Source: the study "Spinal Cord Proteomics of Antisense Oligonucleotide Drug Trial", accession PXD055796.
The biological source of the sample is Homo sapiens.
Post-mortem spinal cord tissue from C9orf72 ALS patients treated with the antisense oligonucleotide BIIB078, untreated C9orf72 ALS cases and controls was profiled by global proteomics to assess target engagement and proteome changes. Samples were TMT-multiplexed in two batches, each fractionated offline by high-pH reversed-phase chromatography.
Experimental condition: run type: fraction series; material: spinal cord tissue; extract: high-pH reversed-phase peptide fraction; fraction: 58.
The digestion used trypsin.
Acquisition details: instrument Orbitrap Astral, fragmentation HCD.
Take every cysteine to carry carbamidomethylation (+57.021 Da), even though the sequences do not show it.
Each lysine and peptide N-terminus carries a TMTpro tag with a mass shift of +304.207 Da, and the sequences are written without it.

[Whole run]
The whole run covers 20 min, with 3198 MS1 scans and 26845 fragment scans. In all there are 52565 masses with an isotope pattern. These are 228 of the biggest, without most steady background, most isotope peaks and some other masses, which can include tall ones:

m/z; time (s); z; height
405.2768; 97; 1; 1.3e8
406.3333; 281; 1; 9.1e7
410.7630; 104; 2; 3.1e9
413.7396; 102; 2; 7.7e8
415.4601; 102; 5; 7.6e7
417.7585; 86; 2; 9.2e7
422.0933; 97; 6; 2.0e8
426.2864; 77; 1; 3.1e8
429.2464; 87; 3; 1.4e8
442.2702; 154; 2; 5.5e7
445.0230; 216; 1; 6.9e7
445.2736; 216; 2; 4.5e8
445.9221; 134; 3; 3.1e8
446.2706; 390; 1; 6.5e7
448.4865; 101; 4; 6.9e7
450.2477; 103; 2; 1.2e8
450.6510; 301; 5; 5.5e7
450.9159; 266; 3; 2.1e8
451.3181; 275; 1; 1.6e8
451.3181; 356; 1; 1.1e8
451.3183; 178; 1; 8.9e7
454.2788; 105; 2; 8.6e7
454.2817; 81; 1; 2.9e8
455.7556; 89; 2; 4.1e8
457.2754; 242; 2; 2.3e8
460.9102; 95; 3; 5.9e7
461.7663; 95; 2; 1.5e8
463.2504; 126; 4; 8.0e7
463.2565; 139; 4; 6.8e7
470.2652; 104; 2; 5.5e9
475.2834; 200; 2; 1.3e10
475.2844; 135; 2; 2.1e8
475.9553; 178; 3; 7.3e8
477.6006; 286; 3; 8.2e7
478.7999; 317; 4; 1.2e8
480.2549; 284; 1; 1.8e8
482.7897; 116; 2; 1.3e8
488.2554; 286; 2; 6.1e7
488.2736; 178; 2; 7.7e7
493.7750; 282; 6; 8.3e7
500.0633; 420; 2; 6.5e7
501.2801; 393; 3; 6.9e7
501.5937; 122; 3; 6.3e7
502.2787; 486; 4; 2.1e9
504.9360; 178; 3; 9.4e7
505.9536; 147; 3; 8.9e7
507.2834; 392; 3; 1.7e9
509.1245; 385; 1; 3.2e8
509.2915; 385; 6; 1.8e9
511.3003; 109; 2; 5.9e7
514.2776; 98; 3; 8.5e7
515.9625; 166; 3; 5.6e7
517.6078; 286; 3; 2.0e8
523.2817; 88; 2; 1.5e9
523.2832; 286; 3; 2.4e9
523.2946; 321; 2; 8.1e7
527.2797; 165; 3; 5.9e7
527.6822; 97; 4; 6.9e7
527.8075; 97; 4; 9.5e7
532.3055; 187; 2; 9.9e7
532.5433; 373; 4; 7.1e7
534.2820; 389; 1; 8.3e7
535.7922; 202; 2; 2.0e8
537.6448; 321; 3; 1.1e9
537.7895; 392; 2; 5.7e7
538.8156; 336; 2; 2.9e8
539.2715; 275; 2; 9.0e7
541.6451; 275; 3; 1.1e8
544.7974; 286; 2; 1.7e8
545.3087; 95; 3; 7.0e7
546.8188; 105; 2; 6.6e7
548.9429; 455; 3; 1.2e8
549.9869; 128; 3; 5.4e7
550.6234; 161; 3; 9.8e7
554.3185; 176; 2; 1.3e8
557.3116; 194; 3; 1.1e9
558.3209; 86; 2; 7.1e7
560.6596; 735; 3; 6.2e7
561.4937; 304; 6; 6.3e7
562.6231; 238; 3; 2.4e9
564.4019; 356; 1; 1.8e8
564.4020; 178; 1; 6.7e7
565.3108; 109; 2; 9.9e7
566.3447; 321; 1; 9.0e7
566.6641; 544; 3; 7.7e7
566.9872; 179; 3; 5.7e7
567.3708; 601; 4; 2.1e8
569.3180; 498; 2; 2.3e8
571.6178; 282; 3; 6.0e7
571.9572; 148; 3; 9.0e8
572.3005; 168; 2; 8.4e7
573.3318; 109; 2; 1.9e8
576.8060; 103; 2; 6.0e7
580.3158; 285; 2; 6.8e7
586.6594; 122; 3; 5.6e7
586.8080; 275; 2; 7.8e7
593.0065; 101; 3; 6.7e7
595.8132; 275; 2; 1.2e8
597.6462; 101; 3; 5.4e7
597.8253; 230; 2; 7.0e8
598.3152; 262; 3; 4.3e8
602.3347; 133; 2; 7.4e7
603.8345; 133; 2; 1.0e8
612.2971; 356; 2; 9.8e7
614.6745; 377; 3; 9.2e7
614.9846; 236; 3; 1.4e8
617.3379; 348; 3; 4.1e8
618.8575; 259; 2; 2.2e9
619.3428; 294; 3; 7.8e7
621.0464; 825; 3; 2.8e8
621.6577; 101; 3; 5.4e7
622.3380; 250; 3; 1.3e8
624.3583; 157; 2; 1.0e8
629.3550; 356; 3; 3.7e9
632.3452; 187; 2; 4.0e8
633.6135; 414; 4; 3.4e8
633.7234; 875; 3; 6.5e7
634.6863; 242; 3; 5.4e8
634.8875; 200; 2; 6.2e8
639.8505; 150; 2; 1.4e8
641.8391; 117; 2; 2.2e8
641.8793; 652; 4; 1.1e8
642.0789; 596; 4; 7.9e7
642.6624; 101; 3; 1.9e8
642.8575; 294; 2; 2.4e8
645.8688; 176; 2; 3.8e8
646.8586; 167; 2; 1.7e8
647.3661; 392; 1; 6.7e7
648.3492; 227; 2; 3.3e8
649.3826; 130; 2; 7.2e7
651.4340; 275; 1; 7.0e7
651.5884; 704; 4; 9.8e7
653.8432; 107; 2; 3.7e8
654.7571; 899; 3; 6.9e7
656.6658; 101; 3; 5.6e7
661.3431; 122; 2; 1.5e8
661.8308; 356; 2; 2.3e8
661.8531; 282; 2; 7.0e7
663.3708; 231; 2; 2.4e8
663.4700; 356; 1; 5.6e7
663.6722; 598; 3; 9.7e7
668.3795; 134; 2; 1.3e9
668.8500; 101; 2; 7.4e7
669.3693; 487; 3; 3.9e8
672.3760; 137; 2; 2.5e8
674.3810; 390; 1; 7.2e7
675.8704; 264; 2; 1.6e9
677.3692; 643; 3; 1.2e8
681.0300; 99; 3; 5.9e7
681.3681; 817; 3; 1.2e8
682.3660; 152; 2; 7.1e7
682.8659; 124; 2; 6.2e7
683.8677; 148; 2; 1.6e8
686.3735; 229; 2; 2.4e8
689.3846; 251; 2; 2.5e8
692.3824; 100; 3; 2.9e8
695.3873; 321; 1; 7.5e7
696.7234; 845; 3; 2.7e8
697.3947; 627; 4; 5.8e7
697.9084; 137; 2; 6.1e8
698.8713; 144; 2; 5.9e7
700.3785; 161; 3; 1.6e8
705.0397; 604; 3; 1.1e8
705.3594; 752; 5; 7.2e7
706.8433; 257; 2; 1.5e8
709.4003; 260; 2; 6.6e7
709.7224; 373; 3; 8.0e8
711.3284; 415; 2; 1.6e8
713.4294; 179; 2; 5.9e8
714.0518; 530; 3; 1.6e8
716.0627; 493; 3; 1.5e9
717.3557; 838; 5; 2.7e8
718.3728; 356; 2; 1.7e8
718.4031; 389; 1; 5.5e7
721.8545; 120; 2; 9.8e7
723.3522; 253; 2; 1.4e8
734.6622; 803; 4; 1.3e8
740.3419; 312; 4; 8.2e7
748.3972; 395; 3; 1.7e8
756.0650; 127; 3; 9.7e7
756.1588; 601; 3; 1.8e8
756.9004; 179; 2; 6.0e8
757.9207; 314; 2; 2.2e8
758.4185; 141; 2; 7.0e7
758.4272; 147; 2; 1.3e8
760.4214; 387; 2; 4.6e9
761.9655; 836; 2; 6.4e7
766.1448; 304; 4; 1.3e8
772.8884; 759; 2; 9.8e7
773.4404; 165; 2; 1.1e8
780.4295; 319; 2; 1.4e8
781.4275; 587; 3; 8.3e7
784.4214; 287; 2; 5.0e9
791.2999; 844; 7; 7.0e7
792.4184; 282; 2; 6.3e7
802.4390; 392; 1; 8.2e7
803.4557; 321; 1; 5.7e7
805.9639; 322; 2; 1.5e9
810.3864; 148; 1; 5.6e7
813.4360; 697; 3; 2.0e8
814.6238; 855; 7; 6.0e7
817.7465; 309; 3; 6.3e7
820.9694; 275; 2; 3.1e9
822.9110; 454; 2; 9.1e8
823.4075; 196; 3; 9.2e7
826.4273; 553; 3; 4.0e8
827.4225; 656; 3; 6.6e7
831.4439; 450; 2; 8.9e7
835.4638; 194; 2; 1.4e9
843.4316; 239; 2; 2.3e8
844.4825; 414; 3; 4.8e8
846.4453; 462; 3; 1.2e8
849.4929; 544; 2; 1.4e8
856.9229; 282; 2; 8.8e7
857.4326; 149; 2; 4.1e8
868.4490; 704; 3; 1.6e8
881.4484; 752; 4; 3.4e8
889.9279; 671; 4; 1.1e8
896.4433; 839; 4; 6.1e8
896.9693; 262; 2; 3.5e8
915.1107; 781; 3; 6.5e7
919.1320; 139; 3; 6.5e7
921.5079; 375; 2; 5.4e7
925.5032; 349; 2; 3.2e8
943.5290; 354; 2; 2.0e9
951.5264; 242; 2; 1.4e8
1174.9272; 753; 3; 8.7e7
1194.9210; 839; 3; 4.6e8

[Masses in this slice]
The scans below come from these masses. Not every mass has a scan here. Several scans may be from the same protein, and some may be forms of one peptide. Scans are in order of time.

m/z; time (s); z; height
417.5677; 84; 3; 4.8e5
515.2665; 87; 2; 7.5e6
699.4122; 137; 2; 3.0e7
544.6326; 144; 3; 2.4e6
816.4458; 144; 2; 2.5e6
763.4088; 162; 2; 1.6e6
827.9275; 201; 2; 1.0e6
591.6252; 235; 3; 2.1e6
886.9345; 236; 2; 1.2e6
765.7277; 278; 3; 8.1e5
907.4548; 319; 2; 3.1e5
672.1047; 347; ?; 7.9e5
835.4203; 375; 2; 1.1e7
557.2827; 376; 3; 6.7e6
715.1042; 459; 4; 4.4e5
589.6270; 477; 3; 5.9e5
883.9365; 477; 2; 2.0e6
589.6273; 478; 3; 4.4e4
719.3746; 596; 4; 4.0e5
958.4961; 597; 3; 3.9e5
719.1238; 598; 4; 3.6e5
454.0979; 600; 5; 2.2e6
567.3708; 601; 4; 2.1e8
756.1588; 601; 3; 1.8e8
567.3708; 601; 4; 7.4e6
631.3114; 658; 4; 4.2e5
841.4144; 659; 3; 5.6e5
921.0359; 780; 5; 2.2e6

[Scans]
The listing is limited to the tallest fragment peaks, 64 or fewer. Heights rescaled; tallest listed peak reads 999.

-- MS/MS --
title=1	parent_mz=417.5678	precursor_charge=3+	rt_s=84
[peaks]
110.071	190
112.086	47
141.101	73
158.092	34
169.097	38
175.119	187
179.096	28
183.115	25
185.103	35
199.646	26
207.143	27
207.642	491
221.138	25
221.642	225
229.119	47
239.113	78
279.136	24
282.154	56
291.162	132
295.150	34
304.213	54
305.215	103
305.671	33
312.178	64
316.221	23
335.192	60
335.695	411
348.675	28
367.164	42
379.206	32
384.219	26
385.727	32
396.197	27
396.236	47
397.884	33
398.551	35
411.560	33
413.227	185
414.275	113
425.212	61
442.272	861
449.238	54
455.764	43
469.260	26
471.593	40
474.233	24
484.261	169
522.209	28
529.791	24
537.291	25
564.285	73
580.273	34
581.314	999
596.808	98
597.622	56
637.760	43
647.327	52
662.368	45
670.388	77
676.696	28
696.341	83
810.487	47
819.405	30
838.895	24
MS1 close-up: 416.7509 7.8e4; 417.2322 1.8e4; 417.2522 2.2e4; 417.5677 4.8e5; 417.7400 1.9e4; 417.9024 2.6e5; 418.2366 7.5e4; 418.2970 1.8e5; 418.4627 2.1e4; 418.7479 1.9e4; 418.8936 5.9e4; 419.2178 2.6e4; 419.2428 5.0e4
Proposed peptide: HIDPATHR (near certain)
From: Fatty acid synthase (FASN, P49327)
Identified fragments: 110.071 [H immonium], 112.086 [R-NH3 immonium], 141.101 [PA-CO internal], 158.092 [y1-NH3], 169.097 [PA internal], 175.119 [y1], 221.642 [b1²⁺], 229.119 [ID internal], 239.113 [TH internal], 282.154 [y5-H2O²⁺], 291.162 [y5²⁺], 295.150 [y2-NH3], 305.215 [intact tag], 312.178 [y2], 335.695 [b3²⁺], 348.675 [y6²⁺], 384.219 [b4²⁺], 396.197 [y3-NH3], 411.560 [p-H2O³⁺], 413.227 [y3], 414.275 [a1], 442.272 [b1], 484.261 [y4], 529.791 [b7-H2O²⁺], 564.285 [y5-NH3], 581.314 [y5], 670.388 [b3], 696.341 [y6]

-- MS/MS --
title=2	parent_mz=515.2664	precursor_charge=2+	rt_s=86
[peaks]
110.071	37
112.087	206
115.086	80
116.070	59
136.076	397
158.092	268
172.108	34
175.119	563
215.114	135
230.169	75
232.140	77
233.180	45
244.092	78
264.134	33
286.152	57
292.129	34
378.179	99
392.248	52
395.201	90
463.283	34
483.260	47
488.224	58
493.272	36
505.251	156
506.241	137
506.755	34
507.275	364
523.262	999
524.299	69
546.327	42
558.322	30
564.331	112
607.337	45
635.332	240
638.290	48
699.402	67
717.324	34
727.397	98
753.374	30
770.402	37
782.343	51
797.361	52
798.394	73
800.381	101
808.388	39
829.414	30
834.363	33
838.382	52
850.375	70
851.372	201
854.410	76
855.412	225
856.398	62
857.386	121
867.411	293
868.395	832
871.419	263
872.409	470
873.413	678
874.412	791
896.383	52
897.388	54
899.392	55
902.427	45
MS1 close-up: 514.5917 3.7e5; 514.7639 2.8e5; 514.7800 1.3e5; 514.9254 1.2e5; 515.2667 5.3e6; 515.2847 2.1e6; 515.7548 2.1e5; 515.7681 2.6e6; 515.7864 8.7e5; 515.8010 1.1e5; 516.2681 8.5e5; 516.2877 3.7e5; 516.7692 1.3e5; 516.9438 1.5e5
Proposed peptide: SDGFSGR (likely)
From: Kalirin (KALRN, O60229), if the peptide is right
Identified fragments: 112.087 [R-NH3 immonium], 158.092 [y1-NH3], 175.119 [y1], 215.114 [y2-NH3], 232.140 [y2], 292.129 [GFS internal], 392.248 [b1], 505.251 [y5-H2O], 506.241 [y5-NH3], 506.755 [p-NH3²⁺], 507.275 [b2], 523.262 [y5], 638.290 [y6], 770.402 [a5], 798.394 [b5], 855.412 [b6]

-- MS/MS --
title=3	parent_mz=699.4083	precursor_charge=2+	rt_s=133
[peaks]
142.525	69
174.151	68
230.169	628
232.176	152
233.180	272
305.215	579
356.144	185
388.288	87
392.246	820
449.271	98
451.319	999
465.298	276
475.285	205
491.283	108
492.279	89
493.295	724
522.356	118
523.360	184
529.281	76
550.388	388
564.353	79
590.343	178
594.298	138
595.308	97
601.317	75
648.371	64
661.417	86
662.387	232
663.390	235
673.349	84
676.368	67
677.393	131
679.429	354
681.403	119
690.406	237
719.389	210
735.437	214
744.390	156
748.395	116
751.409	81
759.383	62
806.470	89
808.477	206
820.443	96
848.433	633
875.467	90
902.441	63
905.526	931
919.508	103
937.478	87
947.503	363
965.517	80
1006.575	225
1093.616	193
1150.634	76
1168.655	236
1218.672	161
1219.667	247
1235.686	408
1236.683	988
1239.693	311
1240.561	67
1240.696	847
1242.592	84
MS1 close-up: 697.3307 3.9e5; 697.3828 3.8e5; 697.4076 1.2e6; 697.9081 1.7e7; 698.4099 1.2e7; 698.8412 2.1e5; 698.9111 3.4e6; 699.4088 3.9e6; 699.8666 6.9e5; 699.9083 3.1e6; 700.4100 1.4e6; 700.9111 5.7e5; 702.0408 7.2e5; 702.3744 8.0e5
Proposed peptide: STPEEVK (near certain)
From: Cofilin-1 (CFL1, P23528)
Identified fragments: 305.215 [intact tag], 356.144 [PEE internal], 392.246 [b1], 451.319 [y1], 465.298 [a2], 475.285 [b2-H2O], 493.295 [b2], 550.388 [y2], 590.343 [b3], 661.417 [y3-H2O], 679.429 [y3], 690.406 [p-H2O²⁺], 719.389 [b4], 808.477 [y4], 820.443 [a5], 848.433 [b5], 905.526 [y5], 919.508 [a6], 947.503 [b6], 1006.575 [y6]

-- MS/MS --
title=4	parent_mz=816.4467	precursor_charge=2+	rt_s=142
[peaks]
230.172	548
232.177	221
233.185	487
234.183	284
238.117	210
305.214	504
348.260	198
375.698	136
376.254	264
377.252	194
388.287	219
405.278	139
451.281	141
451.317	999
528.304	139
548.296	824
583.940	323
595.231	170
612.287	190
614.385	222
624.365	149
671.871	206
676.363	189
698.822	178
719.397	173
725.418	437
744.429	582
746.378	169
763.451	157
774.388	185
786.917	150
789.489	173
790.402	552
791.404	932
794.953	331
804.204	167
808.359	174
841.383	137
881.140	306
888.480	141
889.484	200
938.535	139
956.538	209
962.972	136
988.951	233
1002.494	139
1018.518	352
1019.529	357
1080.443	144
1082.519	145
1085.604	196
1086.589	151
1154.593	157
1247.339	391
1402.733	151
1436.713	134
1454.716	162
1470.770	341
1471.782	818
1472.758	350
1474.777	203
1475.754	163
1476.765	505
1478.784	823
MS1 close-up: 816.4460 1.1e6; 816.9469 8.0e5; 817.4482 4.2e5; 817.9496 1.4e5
Proposed peptide: AGDQNVEYK (near certain)
From: Four and a half LIM domains protein 1 (FHL1, Q13642)
Identified fragments: 305.214 [intact tag], 348.260 [a1], 376.254 [b1], 405.278 [a2], 451.317 [y1], 548.296 [b3], 614.385 [y2], 676.363 [b4], 725.418 [y3-H2O], 790.402 [b5], 889.484 [b6], 938.535 [y5-H2O], 956.538 [y5], 1018.518 [b7], 1019.529 [b7 isotope]

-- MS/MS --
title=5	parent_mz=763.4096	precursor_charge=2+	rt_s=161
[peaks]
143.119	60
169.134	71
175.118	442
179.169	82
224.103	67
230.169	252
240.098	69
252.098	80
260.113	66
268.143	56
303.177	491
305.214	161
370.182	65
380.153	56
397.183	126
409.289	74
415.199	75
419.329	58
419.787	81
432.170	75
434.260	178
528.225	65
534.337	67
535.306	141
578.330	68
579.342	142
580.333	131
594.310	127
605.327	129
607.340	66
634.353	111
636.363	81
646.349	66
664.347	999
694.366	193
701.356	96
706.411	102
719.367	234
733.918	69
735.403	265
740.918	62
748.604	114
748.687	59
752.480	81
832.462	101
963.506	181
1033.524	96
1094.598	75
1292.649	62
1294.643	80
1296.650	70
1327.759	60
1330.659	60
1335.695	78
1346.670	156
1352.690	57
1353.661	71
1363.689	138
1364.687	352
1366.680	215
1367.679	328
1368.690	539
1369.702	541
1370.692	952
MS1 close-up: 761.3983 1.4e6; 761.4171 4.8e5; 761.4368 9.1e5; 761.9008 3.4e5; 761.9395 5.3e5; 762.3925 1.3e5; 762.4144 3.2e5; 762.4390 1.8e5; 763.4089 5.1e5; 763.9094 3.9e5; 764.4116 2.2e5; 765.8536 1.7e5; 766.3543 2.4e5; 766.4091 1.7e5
Proposed peptide: STSNISSLEGAR (near certain)
From: Fatty acid synthase (FASN, P49327)
Identified fragments: 175.118 [y1], 303.177 [y3], 305.214 [intact tag], 694.366 [b4], 701.356 [y7-H2O], 719.367 [y7], 963.506 [b7-H2O], 1033.524 [y10], 1094.598 [b8]

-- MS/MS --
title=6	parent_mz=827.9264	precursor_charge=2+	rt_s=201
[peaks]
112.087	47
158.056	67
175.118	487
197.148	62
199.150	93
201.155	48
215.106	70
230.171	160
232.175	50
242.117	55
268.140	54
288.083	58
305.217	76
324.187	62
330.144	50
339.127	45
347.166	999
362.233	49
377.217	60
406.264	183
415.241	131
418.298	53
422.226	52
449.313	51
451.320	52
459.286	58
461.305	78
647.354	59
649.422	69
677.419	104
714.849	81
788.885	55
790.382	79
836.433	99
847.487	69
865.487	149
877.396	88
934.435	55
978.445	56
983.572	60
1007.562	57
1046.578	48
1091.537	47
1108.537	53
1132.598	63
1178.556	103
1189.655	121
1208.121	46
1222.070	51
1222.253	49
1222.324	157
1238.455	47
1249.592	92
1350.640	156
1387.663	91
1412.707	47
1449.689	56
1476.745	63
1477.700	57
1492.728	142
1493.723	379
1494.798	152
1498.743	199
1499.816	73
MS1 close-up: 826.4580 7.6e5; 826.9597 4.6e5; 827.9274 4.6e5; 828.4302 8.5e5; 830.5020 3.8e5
Proposed peptide: TASLTSAASVDGN(+0.98)R (near certain)
From: Protein NDRG2 (NDRG2, Q9UN36)
Identified fragments: 112.087 [R-NH3 immonium], 175.118 [y1], 288.083 [DGN(+0.98) internal], 330.144 [y3-NH3], 347.166 [y3], 406.264 [b1], 459.286 [b2-H2O], 649.422 [a4], 677.419 [b4], 790.382 [y8], 847.487 [b6-H2O], 865.487 [b6], 877.396 [y9], 978.445 [y10], 1007.562 [b8], 1091.537 [y11], 1178.556 [y12], 1249.592 [y13]

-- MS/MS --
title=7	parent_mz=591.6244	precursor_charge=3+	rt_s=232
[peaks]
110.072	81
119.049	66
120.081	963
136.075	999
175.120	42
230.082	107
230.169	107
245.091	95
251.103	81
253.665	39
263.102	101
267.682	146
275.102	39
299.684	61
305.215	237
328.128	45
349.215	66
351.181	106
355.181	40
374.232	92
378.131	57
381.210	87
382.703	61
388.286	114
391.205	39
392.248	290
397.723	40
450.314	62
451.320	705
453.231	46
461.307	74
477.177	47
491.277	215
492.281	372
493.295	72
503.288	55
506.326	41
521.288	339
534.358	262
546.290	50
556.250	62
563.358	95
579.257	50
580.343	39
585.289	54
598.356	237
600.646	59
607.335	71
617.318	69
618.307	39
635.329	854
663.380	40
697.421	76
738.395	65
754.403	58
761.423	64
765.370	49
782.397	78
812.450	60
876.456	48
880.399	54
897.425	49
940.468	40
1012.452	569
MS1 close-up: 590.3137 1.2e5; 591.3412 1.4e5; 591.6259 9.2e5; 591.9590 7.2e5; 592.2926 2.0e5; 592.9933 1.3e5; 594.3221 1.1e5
Proposed peptide: SENFDDYM(+15.99)K (near certain)
From: Myelin P2 protein (PMP2, P02689) (or a close relative)
Identified fragments: 120.081 [F immonium], 136.075 [Y immonium], 263.102 [FD internal], 267.682 [y2-CH4SO²⁺], 299.684 [y2²⁺], 305.215 [intact tag], 349.215 [y3-CH4SO²⁺], 378.131 [FDD internal], 381.210 [y3²⁺], 392.248 [b1], 451.320 [y1], 493.295 [a2], 503.288 [b2-H2O], 521.288 [b2], 534.358 [y2-CH4SO], 580.343 [y2-H2O], 598.356 [y2], 607.335 [a3], 617.318 [b3-H2O], 618.307 [b3-NH3], 635.329 [b3], 697.421 [y3-CH4SO], 754.403 [a4], 761.423 [y3], 765.370 [b4-NH3], 782.397 [b4], 812.450 [y4-CH4SO], 876.456 [y4], 880.399 [b5-NH3], 897.425 [b5], 1012.452 [b6]

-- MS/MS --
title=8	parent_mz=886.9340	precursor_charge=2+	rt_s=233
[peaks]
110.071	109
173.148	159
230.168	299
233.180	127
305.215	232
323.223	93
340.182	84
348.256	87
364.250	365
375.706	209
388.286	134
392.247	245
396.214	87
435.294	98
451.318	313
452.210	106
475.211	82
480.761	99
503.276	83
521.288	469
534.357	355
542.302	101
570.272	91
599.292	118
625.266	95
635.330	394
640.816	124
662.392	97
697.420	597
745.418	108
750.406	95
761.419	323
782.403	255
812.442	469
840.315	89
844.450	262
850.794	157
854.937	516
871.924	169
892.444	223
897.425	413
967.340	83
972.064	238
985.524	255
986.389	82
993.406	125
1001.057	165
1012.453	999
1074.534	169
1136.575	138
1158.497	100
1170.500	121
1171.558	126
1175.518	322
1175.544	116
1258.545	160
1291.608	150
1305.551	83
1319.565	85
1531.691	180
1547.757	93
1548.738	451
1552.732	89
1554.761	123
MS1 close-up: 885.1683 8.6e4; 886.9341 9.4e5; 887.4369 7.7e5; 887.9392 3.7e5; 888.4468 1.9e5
Same neutral mass as scan 7, in a different charge state and at about the same time. The peaks in common include scan 7's b1, b2, b3, b4, b5, b6, y1 and y3.
Proposed peptide: SENFDDYM(+15.99)K (near certain)
From: Myelin P2 protein (PMP2, P02689) (or a close relative)
Identified fragments: 305.215 [intact tag], 364.250 [a1], 392.247 [b1], 451.318 [y1], 503.276 [b2-H2O], 521.288 [b2], 534.357 [y2-CH4SO], 635.330 [b3], 697.420 [y3-CH4SO], 761.419 [y3], 782.403 [b4], 812.442 [y4-CH4SO], 854.937 [p-CH4SO²⁺], 897.425 [b5], 1012.453 [b6], 1158.497 [b7-NH3], 1175.518 [b7], 1258.545 [b8-CH4SO]

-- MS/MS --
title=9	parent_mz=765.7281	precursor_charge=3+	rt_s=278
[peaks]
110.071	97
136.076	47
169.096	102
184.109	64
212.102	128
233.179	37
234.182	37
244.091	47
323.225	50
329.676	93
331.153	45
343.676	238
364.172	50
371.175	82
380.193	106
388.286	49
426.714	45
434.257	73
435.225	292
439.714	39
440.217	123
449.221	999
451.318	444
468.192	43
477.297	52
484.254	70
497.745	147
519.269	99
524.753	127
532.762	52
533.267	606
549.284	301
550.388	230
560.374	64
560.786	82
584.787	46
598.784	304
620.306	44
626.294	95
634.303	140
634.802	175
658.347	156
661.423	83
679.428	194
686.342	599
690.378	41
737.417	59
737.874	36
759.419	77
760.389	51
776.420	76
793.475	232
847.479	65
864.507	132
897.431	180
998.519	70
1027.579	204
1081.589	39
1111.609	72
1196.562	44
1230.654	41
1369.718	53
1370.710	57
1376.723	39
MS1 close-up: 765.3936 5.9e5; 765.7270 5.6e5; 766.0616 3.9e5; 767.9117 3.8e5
Proposed peptide: EDHPNPAMAYANEVK via the M+1 peak (near certain)
From: 5-phosphohydroxy-L-lysine phospho-lyase (PHYKPL, Q8IUZ5)
Identified fragments: 110.071 [H immonium], 136.076 [Y immonium], 169.096 [PA internal], 184.109 [PN-CO internal], 212.102 [PN internal], 244.091 [NE internal], 343.676 [b3²⁺], 371.175 [PAMA internal], 380.193 [PNPA internal], 434.257 [b1], 440.217 [b5-H2O²⁺], 449.221 [b5²⁺], 451.318 [y1], 497.745 [b6²⁺], 524.753 [b7-NH3²⁺], 533.267 [b7²⁺], 549.284 [b2], 550.388 [y2], 598.784 [b8²⁺], 634.303 [b9²⁺], 634.802 [b9²⁺ isotope], 658.347 [a3], 661.423 [y3-H2O], 679.428 [y3], 686.342 [b3], 690.378 [y10-H2O²⁺], 793.475 [y4], 847.479 [y5-NH3], 864.507 [y5], 897.431 [b5], 1027.579 [y6], 1081.589 [y7-NH3], 1196.562 [b8]

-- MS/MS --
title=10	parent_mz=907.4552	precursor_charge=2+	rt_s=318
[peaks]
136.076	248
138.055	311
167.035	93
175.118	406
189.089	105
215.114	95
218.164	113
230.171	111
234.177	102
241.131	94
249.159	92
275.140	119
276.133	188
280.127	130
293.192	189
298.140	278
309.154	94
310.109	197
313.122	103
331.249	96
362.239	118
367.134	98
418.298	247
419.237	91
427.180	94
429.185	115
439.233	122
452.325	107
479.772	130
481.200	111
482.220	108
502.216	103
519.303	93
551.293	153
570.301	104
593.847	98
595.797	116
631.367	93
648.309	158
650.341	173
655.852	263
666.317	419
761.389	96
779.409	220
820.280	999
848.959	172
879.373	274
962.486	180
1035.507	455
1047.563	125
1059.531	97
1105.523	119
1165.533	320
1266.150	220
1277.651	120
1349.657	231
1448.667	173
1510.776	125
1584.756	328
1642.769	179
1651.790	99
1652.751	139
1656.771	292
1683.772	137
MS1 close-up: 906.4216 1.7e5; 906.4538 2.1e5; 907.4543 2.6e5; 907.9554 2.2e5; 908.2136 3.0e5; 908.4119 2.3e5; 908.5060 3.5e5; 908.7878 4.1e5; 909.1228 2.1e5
Proposed peptide: CNSIPAEYISAER (very likely)
From: Plexin-A3 (PLXNA3, P51805)
Identified fragments: 136.076 [Y immonium], 175.118 [y1], 280.127 [PAE-H2O internal], 298.140 [PAE internal], 551.293 [a2], 648.309 [b3-H2O], 666.317 [b3], 761.389 [b4-H2O], 779.409 [b4], 1035.507 [y9], 1349.657 [y12], 1510.776 [b11]

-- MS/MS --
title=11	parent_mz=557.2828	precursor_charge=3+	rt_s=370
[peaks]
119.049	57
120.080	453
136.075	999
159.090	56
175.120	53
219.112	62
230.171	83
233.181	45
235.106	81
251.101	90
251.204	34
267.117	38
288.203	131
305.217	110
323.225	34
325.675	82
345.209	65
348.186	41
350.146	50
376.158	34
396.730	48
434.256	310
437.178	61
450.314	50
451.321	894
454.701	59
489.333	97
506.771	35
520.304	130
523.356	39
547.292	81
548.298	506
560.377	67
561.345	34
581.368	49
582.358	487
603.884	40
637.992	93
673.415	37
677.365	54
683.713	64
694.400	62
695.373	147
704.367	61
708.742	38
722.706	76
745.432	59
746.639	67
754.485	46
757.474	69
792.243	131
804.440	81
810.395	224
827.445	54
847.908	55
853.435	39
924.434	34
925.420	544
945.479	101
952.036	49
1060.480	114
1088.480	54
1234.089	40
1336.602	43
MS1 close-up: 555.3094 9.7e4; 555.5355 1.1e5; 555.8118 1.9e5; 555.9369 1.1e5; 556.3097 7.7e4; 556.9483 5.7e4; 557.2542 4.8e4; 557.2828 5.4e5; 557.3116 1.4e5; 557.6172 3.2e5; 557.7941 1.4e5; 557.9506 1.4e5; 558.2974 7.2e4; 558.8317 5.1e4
Proposed peptide: ENFDDYMK (near certain)
From: Myelin P2 protein (PMP2, P02689) (or a close relative)
Identified fragments: 120.080 [F immonium], 136.075 [Y immonium], 434.256 [b1], 451.321 [y1], 520.304 [a2], 548.298 [b2], 582.358 [y2], 677.365 [b3-H2O], 695.373 [b3], 745.432 [y3], 810.395 [b4], 925.420 [b5], 1088.480 [b6]

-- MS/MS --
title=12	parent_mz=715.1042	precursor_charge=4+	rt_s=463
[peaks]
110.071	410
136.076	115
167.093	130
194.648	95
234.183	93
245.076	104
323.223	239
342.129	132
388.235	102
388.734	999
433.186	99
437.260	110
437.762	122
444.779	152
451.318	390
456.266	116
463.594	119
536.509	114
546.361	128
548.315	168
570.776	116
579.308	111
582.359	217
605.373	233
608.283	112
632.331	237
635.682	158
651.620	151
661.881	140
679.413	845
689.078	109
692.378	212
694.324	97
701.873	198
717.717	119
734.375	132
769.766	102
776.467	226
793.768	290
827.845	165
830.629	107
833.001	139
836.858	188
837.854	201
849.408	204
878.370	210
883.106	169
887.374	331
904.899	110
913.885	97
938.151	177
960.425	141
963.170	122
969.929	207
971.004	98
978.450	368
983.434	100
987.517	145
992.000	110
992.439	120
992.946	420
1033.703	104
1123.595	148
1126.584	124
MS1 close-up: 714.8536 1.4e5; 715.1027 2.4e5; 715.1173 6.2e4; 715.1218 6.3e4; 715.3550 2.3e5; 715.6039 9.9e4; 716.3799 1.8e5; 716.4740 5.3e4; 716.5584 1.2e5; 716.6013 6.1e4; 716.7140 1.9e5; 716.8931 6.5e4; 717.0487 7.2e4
Proposed peptide: GWGEDEPDEESHTPLPPPMK via the M+1 peak (near certain)
From: Kalirin (KALRN, O60229)
Identified fragments: 110.071 [H immonium], 245.076 [ED internal], 342.129 [DEP internal], 388.734 [y4²⁺], 437.260 [y5²⁺], 437.762 [y5²⁺ isotope], 451.318 [y1], 548.315 [b2], 582.359 [y2], 679.413 [y3], 734.375 [b4], 776.467 [y4], 827.845 [b12-H2O²⁺], 836.858 [b12²⁺], 849.408 [b5], 878.370 [b13-H2O²⁺], 887.374 [b13²⁺], 960.425 [b6-H2O], 978.450 [b6], 983.434 [b15-H2O²⁺], 992.439 [b15²⁺], 992.946 [b15²⁺ isotope]

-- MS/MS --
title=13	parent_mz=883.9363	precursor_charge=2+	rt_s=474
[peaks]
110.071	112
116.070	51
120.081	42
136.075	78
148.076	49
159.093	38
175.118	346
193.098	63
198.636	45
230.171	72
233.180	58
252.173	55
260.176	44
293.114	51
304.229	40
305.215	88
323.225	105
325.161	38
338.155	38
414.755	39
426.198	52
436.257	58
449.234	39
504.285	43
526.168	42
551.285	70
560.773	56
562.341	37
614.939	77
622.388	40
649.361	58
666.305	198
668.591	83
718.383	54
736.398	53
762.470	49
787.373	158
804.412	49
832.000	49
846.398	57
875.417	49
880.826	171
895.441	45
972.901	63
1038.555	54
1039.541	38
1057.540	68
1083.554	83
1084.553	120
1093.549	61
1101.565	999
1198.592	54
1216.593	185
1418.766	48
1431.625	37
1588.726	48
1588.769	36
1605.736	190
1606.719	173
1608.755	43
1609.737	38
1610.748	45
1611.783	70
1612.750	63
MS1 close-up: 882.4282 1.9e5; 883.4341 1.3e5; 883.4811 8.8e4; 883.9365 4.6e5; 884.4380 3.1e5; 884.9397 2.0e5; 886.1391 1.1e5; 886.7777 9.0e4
Proposed peptide: MDDPTVNWSIER (near certain)
From: Eukaryotic peptide chain release factor GTP-binding subunit ERF3B (GSPT2, Q8IYD1)
Identified fragments: 159.093 [W immonium], 175.118 [y1], 305.215 [intact tag], 436.257 [b1], 504.285 [y4], 551.285 [b2], 666.305 [b3], 787.373 [y6-NH3], 804.412 [y6], 846.398 [b5-H2O], 875.417 [p-NH3²⁺], 1083.554 [y9-H2O], 1084.553 [y9-NH3], 1101.565 [y9], 1198.592 [y10-H2O], 1216.593 [y10]

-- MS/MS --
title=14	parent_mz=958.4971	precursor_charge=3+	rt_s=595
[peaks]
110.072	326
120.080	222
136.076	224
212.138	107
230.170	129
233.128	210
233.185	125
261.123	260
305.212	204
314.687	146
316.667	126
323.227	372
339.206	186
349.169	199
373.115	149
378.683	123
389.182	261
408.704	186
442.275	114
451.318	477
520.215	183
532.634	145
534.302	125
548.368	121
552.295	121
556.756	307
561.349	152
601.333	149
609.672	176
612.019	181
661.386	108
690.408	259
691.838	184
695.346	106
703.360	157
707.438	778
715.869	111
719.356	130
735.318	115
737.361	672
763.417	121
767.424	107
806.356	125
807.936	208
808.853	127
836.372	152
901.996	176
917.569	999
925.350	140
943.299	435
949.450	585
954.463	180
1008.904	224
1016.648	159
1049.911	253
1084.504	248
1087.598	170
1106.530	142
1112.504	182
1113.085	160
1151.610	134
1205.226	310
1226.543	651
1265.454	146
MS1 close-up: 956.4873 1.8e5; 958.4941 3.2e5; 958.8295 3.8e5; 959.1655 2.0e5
Proposed peptide: EESSPDYNPYQGVSVPLQQK (very likely)
From: Secretogranin-2 (SCG2, P13521)
Identified fragments: 136.076 [Y immonium], 305.212 [intact tag], 389.182 [PYQ internal], 451.318 [y1], 690.408 [y3-NH3], 707.438 [y3], 719.356 [b4-H2O], 737.361 [b4], 767.424 [y11-NH3²⁺], 917.569 [y5], 949.450 [b6], 1016.648 [y6], 1084.504 [a7], 1112.504 [b7], 1226.543 [b8]

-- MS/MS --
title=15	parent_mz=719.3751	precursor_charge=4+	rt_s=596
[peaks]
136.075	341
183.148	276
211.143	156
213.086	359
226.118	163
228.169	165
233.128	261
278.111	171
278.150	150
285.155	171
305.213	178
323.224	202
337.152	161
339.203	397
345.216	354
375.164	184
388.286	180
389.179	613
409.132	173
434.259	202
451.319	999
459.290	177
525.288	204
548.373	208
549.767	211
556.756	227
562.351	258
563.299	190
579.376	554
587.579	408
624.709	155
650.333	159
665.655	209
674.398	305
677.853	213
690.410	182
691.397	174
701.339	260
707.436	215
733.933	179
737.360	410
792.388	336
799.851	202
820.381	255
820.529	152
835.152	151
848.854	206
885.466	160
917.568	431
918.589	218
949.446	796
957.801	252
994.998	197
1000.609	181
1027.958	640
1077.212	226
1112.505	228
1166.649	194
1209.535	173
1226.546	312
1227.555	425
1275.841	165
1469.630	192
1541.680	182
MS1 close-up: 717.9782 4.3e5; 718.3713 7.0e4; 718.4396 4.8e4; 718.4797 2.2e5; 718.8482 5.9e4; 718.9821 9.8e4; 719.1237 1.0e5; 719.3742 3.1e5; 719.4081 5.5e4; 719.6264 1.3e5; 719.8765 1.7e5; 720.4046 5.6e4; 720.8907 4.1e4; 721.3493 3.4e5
Proposed peptide: EESSPDYNPYQGVSVPLQQK via the M+1 peak (near certain)
From: Secretogranin-2 (SCG2, P13521)
Identified fragments: 136.075 [Y immonium], 285.155 [QGV internal], 305.213 [intact tag], 339.203 [PLQ internal], 375.164 [YNP internal], 389.179 [PYQ internal], 434.259 [b1], 451.319 [y1], 459.290 [y5²⁺], 562.351 [y2-NH3], 563.299 [b2], 579.376 [y2], 650.333 [b3], 690.410 [y3-NH3], 707.436 [y3], 737.360 [b4], 820.529 [y4], 917.568 [y5], 949.446 [b6], 1112.505 [b7], 1209.535 [b8-NH3], 1226.546 [b8], 1227.555 [b8 isotope], 1469.630 [b10-NH3]

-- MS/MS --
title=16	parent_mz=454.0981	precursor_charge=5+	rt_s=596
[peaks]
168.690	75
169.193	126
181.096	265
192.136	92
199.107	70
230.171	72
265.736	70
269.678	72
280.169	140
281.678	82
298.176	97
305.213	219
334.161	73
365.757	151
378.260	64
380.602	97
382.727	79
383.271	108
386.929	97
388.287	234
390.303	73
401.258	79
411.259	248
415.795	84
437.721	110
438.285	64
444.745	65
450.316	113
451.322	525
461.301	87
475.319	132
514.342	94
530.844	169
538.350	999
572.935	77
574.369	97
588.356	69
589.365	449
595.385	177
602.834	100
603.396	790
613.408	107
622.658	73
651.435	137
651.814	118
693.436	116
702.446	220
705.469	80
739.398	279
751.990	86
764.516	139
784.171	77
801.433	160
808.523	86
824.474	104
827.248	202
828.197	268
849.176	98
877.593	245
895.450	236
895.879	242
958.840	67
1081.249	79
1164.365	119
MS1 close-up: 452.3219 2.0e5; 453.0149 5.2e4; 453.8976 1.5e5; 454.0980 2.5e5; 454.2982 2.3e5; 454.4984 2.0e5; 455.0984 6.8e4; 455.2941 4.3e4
Proposed peptide: LGNLAKPTVIISK (near certain)
From: Myelin P2 protein (PMP2, P02689)
Identified fragments: 269.678 [y2²⁺], 298.176 [PTV internal], 305.213 [intact tag], 390.303 [a1], 411.259 [PTVI internal], 451.322 [y1], 475.319 [b2], 538.350 [y2], 589.365 [b3], 603.396 [b6²⁺], 651.435 [y3], 693.436 [b8-H2O²⁺], 702.446 [b4], 751.990 [b9²⁺], 764.516 [y4], 808.523 [b10²⁺]

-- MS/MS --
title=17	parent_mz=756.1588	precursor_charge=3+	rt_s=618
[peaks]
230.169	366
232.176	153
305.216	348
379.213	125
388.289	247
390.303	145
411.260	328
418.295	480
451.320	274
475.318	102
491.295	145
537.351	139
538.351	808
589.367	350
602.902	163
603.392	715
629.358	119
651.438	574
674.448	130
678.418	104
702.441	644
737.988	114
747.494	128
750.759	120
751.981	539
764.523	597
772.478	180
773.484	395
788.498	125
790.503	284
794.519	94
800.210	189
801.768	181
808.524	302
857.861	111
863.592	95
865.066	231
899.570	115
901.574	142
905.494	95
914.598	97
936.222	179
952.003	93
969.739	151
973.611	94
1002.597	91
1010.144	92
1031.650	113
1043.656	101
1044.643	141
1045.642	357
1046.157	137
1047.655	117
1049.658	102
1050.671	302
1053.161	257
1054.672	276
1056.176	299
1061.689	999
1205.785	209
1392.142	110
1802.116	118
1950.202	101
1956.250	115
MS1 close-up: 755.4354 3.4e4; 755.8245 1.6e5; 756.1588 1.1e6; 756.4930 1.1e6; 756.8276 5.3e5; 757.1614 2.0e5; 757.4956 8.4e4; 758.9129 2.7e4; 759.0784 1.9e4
Same neutral mass as scan 16, in a different charge state and at about the same time. Recurring here: that scan's b4, b6²⁺, b9²⁺, b10²⁺, y1, y2, y3 and y4.
Proposed peptide: LGNLAKPTVIISK (near certain)
From: Myelin P2 protein (PMP2, P02689)
Identified fragments: 305.216 [intact tag], 390.303 [a1], 411.260 [PTVI internal], 418.295 [b1], 451.320 [y1], 475.318 [b2], 538.351 [y2], 589.367 [b3], 603.392 [b6²⁺], 651.438 [y3], 674.448 [a4], 702.441 [b4], 747.494 [y8²⁺], 751.981 [b9²⁺], 764.523 [y4], 773.484 [b5], 808.524 [b10²⁺], 863.592 [y5], 865.066 [b11²⁺], 899.570 [b12-H2O²⁺], 1061.689 [y7], 1205.785 [b6]

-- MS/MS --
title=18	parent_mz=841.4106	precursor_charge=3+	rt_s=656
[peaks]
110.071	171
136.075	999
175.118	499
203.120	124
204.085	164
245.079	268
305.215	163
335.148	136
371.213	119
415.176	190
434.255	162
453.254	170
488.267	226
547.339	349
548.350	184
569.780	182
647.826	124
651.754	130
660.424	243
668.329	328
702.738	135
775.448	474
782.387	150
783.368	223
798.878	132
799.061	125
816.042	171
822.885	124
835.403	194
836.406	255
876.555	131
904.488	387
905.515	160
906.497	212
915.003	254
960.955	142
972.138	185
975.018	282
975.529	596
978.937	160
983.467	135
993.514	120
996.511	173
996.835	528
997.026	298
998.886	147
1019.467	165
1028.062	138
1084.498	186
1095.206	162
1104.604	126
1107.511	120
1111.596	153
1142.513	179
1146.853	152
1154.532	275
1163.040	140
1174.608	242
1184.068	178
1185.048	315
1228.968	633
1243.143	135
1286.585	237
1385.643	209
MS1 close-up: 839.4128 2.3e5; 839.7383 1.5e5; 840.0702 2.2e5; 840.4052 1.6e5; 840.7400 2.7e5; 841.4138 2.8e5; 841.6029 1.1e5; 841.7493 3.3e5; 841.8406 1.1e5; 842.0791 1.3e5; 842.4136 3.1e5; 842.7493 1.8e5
Proposed peptide: EILDEAYVMASVDNPHVCR (near certain)
From: Epidermal growth factor receptor (EGFR, P00533)
Identified fragments: 110.071 [H immonium], 136.075 [Y immonium], 175.118 [y1], 305.215 [intact tag], 335.148 [y2], 434.255 [b1], 547.339 [b2], 660.424 [b3], 668.329 [y5], 775.448 [b4], 835.403 [p-H2O³⁺], 904.488 [b5], 975.529 [b6], 1154.532 [y10]

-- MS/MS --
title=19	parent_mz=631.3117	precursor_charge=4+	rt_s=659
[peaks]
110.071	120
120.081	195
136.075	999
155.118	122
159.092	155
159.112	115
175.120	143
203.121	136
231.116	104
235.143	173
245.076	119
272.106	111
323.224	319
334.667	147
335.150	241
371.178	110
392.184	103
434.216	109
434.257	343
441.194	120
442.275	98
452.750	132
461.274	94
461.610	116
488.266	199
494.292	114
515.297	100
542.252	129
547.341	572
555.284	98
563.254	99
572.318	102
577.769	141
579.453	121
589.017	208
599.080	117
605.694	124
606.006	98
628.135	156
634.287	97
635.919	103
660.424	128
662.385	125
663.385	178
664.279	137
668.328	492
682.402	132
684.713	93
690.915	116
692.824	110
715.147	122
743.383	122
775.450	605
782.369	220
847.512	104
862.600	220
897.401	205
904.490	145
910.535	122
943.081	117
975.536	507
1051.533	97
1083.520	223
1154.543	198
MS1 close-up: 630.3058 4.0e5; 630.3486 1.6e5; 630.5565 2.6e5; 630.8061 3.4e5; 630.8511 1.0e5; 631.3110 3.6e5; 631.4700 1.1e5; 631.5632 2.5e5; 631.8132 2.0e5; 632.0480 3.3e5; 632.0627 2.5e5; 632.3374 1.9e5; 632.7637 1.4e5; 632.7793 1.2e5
Same neutral mass as scan 18, at another charge and at about the same time. Shared peaks include scan 18's b3, b4, b5, b6, y1, y2, y5 and y10.
Proposed peptide: EILDEAYVMASVDNPHVCR (near certain)
From: Epidermal growth factor receptor (EGFR, P00533)
Identified fragments: 110.071 [H immonium], 136.075 [Y immonium], 175.120 [y1], 203.121 [VM-CO internal], 231.116 [VM internal], 245.076 [DE internal], 334.667 [y5²⁺], 335.150 [y2], 434.216 [y3], 434.257 [b1], 542.252 [y9²⁺], 547.341 [b2], 577.769 [y10²⁺], 634.287 [y11-H2O²⁺], 660.424 [b3], 668.328 [y5], 692.824 [y12²⁺], 775.450 [b4], 782.369 [y6], 897.401 [y7], 904.490 [b5], 975.536 [b6], 1154.543 [y10]

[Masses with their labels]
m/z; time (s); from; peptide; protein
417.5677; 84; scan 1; HIDPATHR; FASN
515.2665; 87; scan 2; SDGFSGR (uncertain); KALRN, if the peptide is right
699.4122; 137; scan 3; STPEEVK; CFL1
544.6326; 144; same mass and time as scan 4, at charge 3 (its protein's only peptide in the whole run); AGDQNVEYK; FHL1 (rests on one peptide)
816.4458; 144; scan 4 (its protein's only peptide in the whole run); AGDQNVEYK; FHL1 (rests on one peptide)
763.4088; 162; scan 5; STSNISSLEGAR; FASN
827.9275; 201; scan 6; TASLTSAASVDGN(+0.98)R; NDRG2
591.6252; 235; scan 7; SENFDDYM(+15.99)K; PMP2 (or a close relative)
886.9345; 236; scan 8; SENFDDYM(+15.99)K; PMP2 (or a close relative)
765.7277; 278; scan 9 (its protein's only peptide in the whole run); EDHPNPAMAYANEVK via the M+1 peak; PHYKPL (rests on one peptide)
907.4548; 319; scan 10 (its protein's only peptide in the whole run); CNSIPAEYISAER; PLXNA3 (rests on one peptide)
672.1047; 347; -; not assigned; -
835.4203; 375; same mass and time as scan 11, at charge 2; ENFDDYMK; PMP2 (or a close relative)
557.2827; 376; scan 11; ENFDDYMK; PMP2 (or a close relative)
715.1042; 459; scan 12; GWGEDEPDEESHTPLPPPMK via the M+1 peak; KALRN
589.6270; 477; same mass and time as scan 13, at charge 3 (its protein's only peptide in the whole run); MDDPTVNWSIER; GSPT2 (rests on one peptide)
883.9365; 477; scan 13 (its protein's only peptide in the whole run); MDDPTVNWSIER; GSPT2 (rests on one peptide)
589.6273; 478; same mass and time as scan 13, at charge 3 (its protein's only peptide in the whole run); MDDPTVNWSIER; GSPT2 (rests on one peptide)
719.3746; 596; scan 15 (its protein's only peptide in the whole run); EESSPDYNPYQGVSVPLQQK via the M+1 peak; SCG2 (rests on one peptide)
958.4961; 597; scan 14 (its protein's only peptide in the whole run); EESSPDYNPYQGVSVPLQQK; SCG2 (rests on one peptide)
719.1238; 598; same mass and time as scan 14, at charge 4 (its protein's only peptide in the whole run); EESSPDYNPYQGVSVPLQQK; SCG2 (rests on one peptide)
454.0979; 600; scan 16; LGNLAKPTVIISK; PMP2
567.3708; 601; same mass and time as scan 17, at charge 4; LGNLAKPTVIISK; PMP2
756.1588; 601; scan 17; LGNLAKPTVIISK; PMP2
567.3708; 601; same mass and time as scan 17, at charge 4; LGNLAKPTVIISK; PMP2
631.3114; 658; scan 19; EILDEAYVMASVDNPHVCR; EGFR
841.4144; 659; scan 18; EILDEAYVMASVDNPHVCR; EGFR
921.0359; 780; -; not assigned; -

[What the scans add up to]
- Scans 1 and 5: 2 peptides of Fatty acid synthase (FASN, P49327). These scans cover residues 1056-1063 and 1942-1953 of its 2511 residues.
- Scans 7, 8, 11, 16 and 17: 3 peptides of Myelin P2 protein (PMP2, P02689). These scans cover residues 14-22 and 33-45 of its 132 residues. 2 of the peptides could also come from a close relative.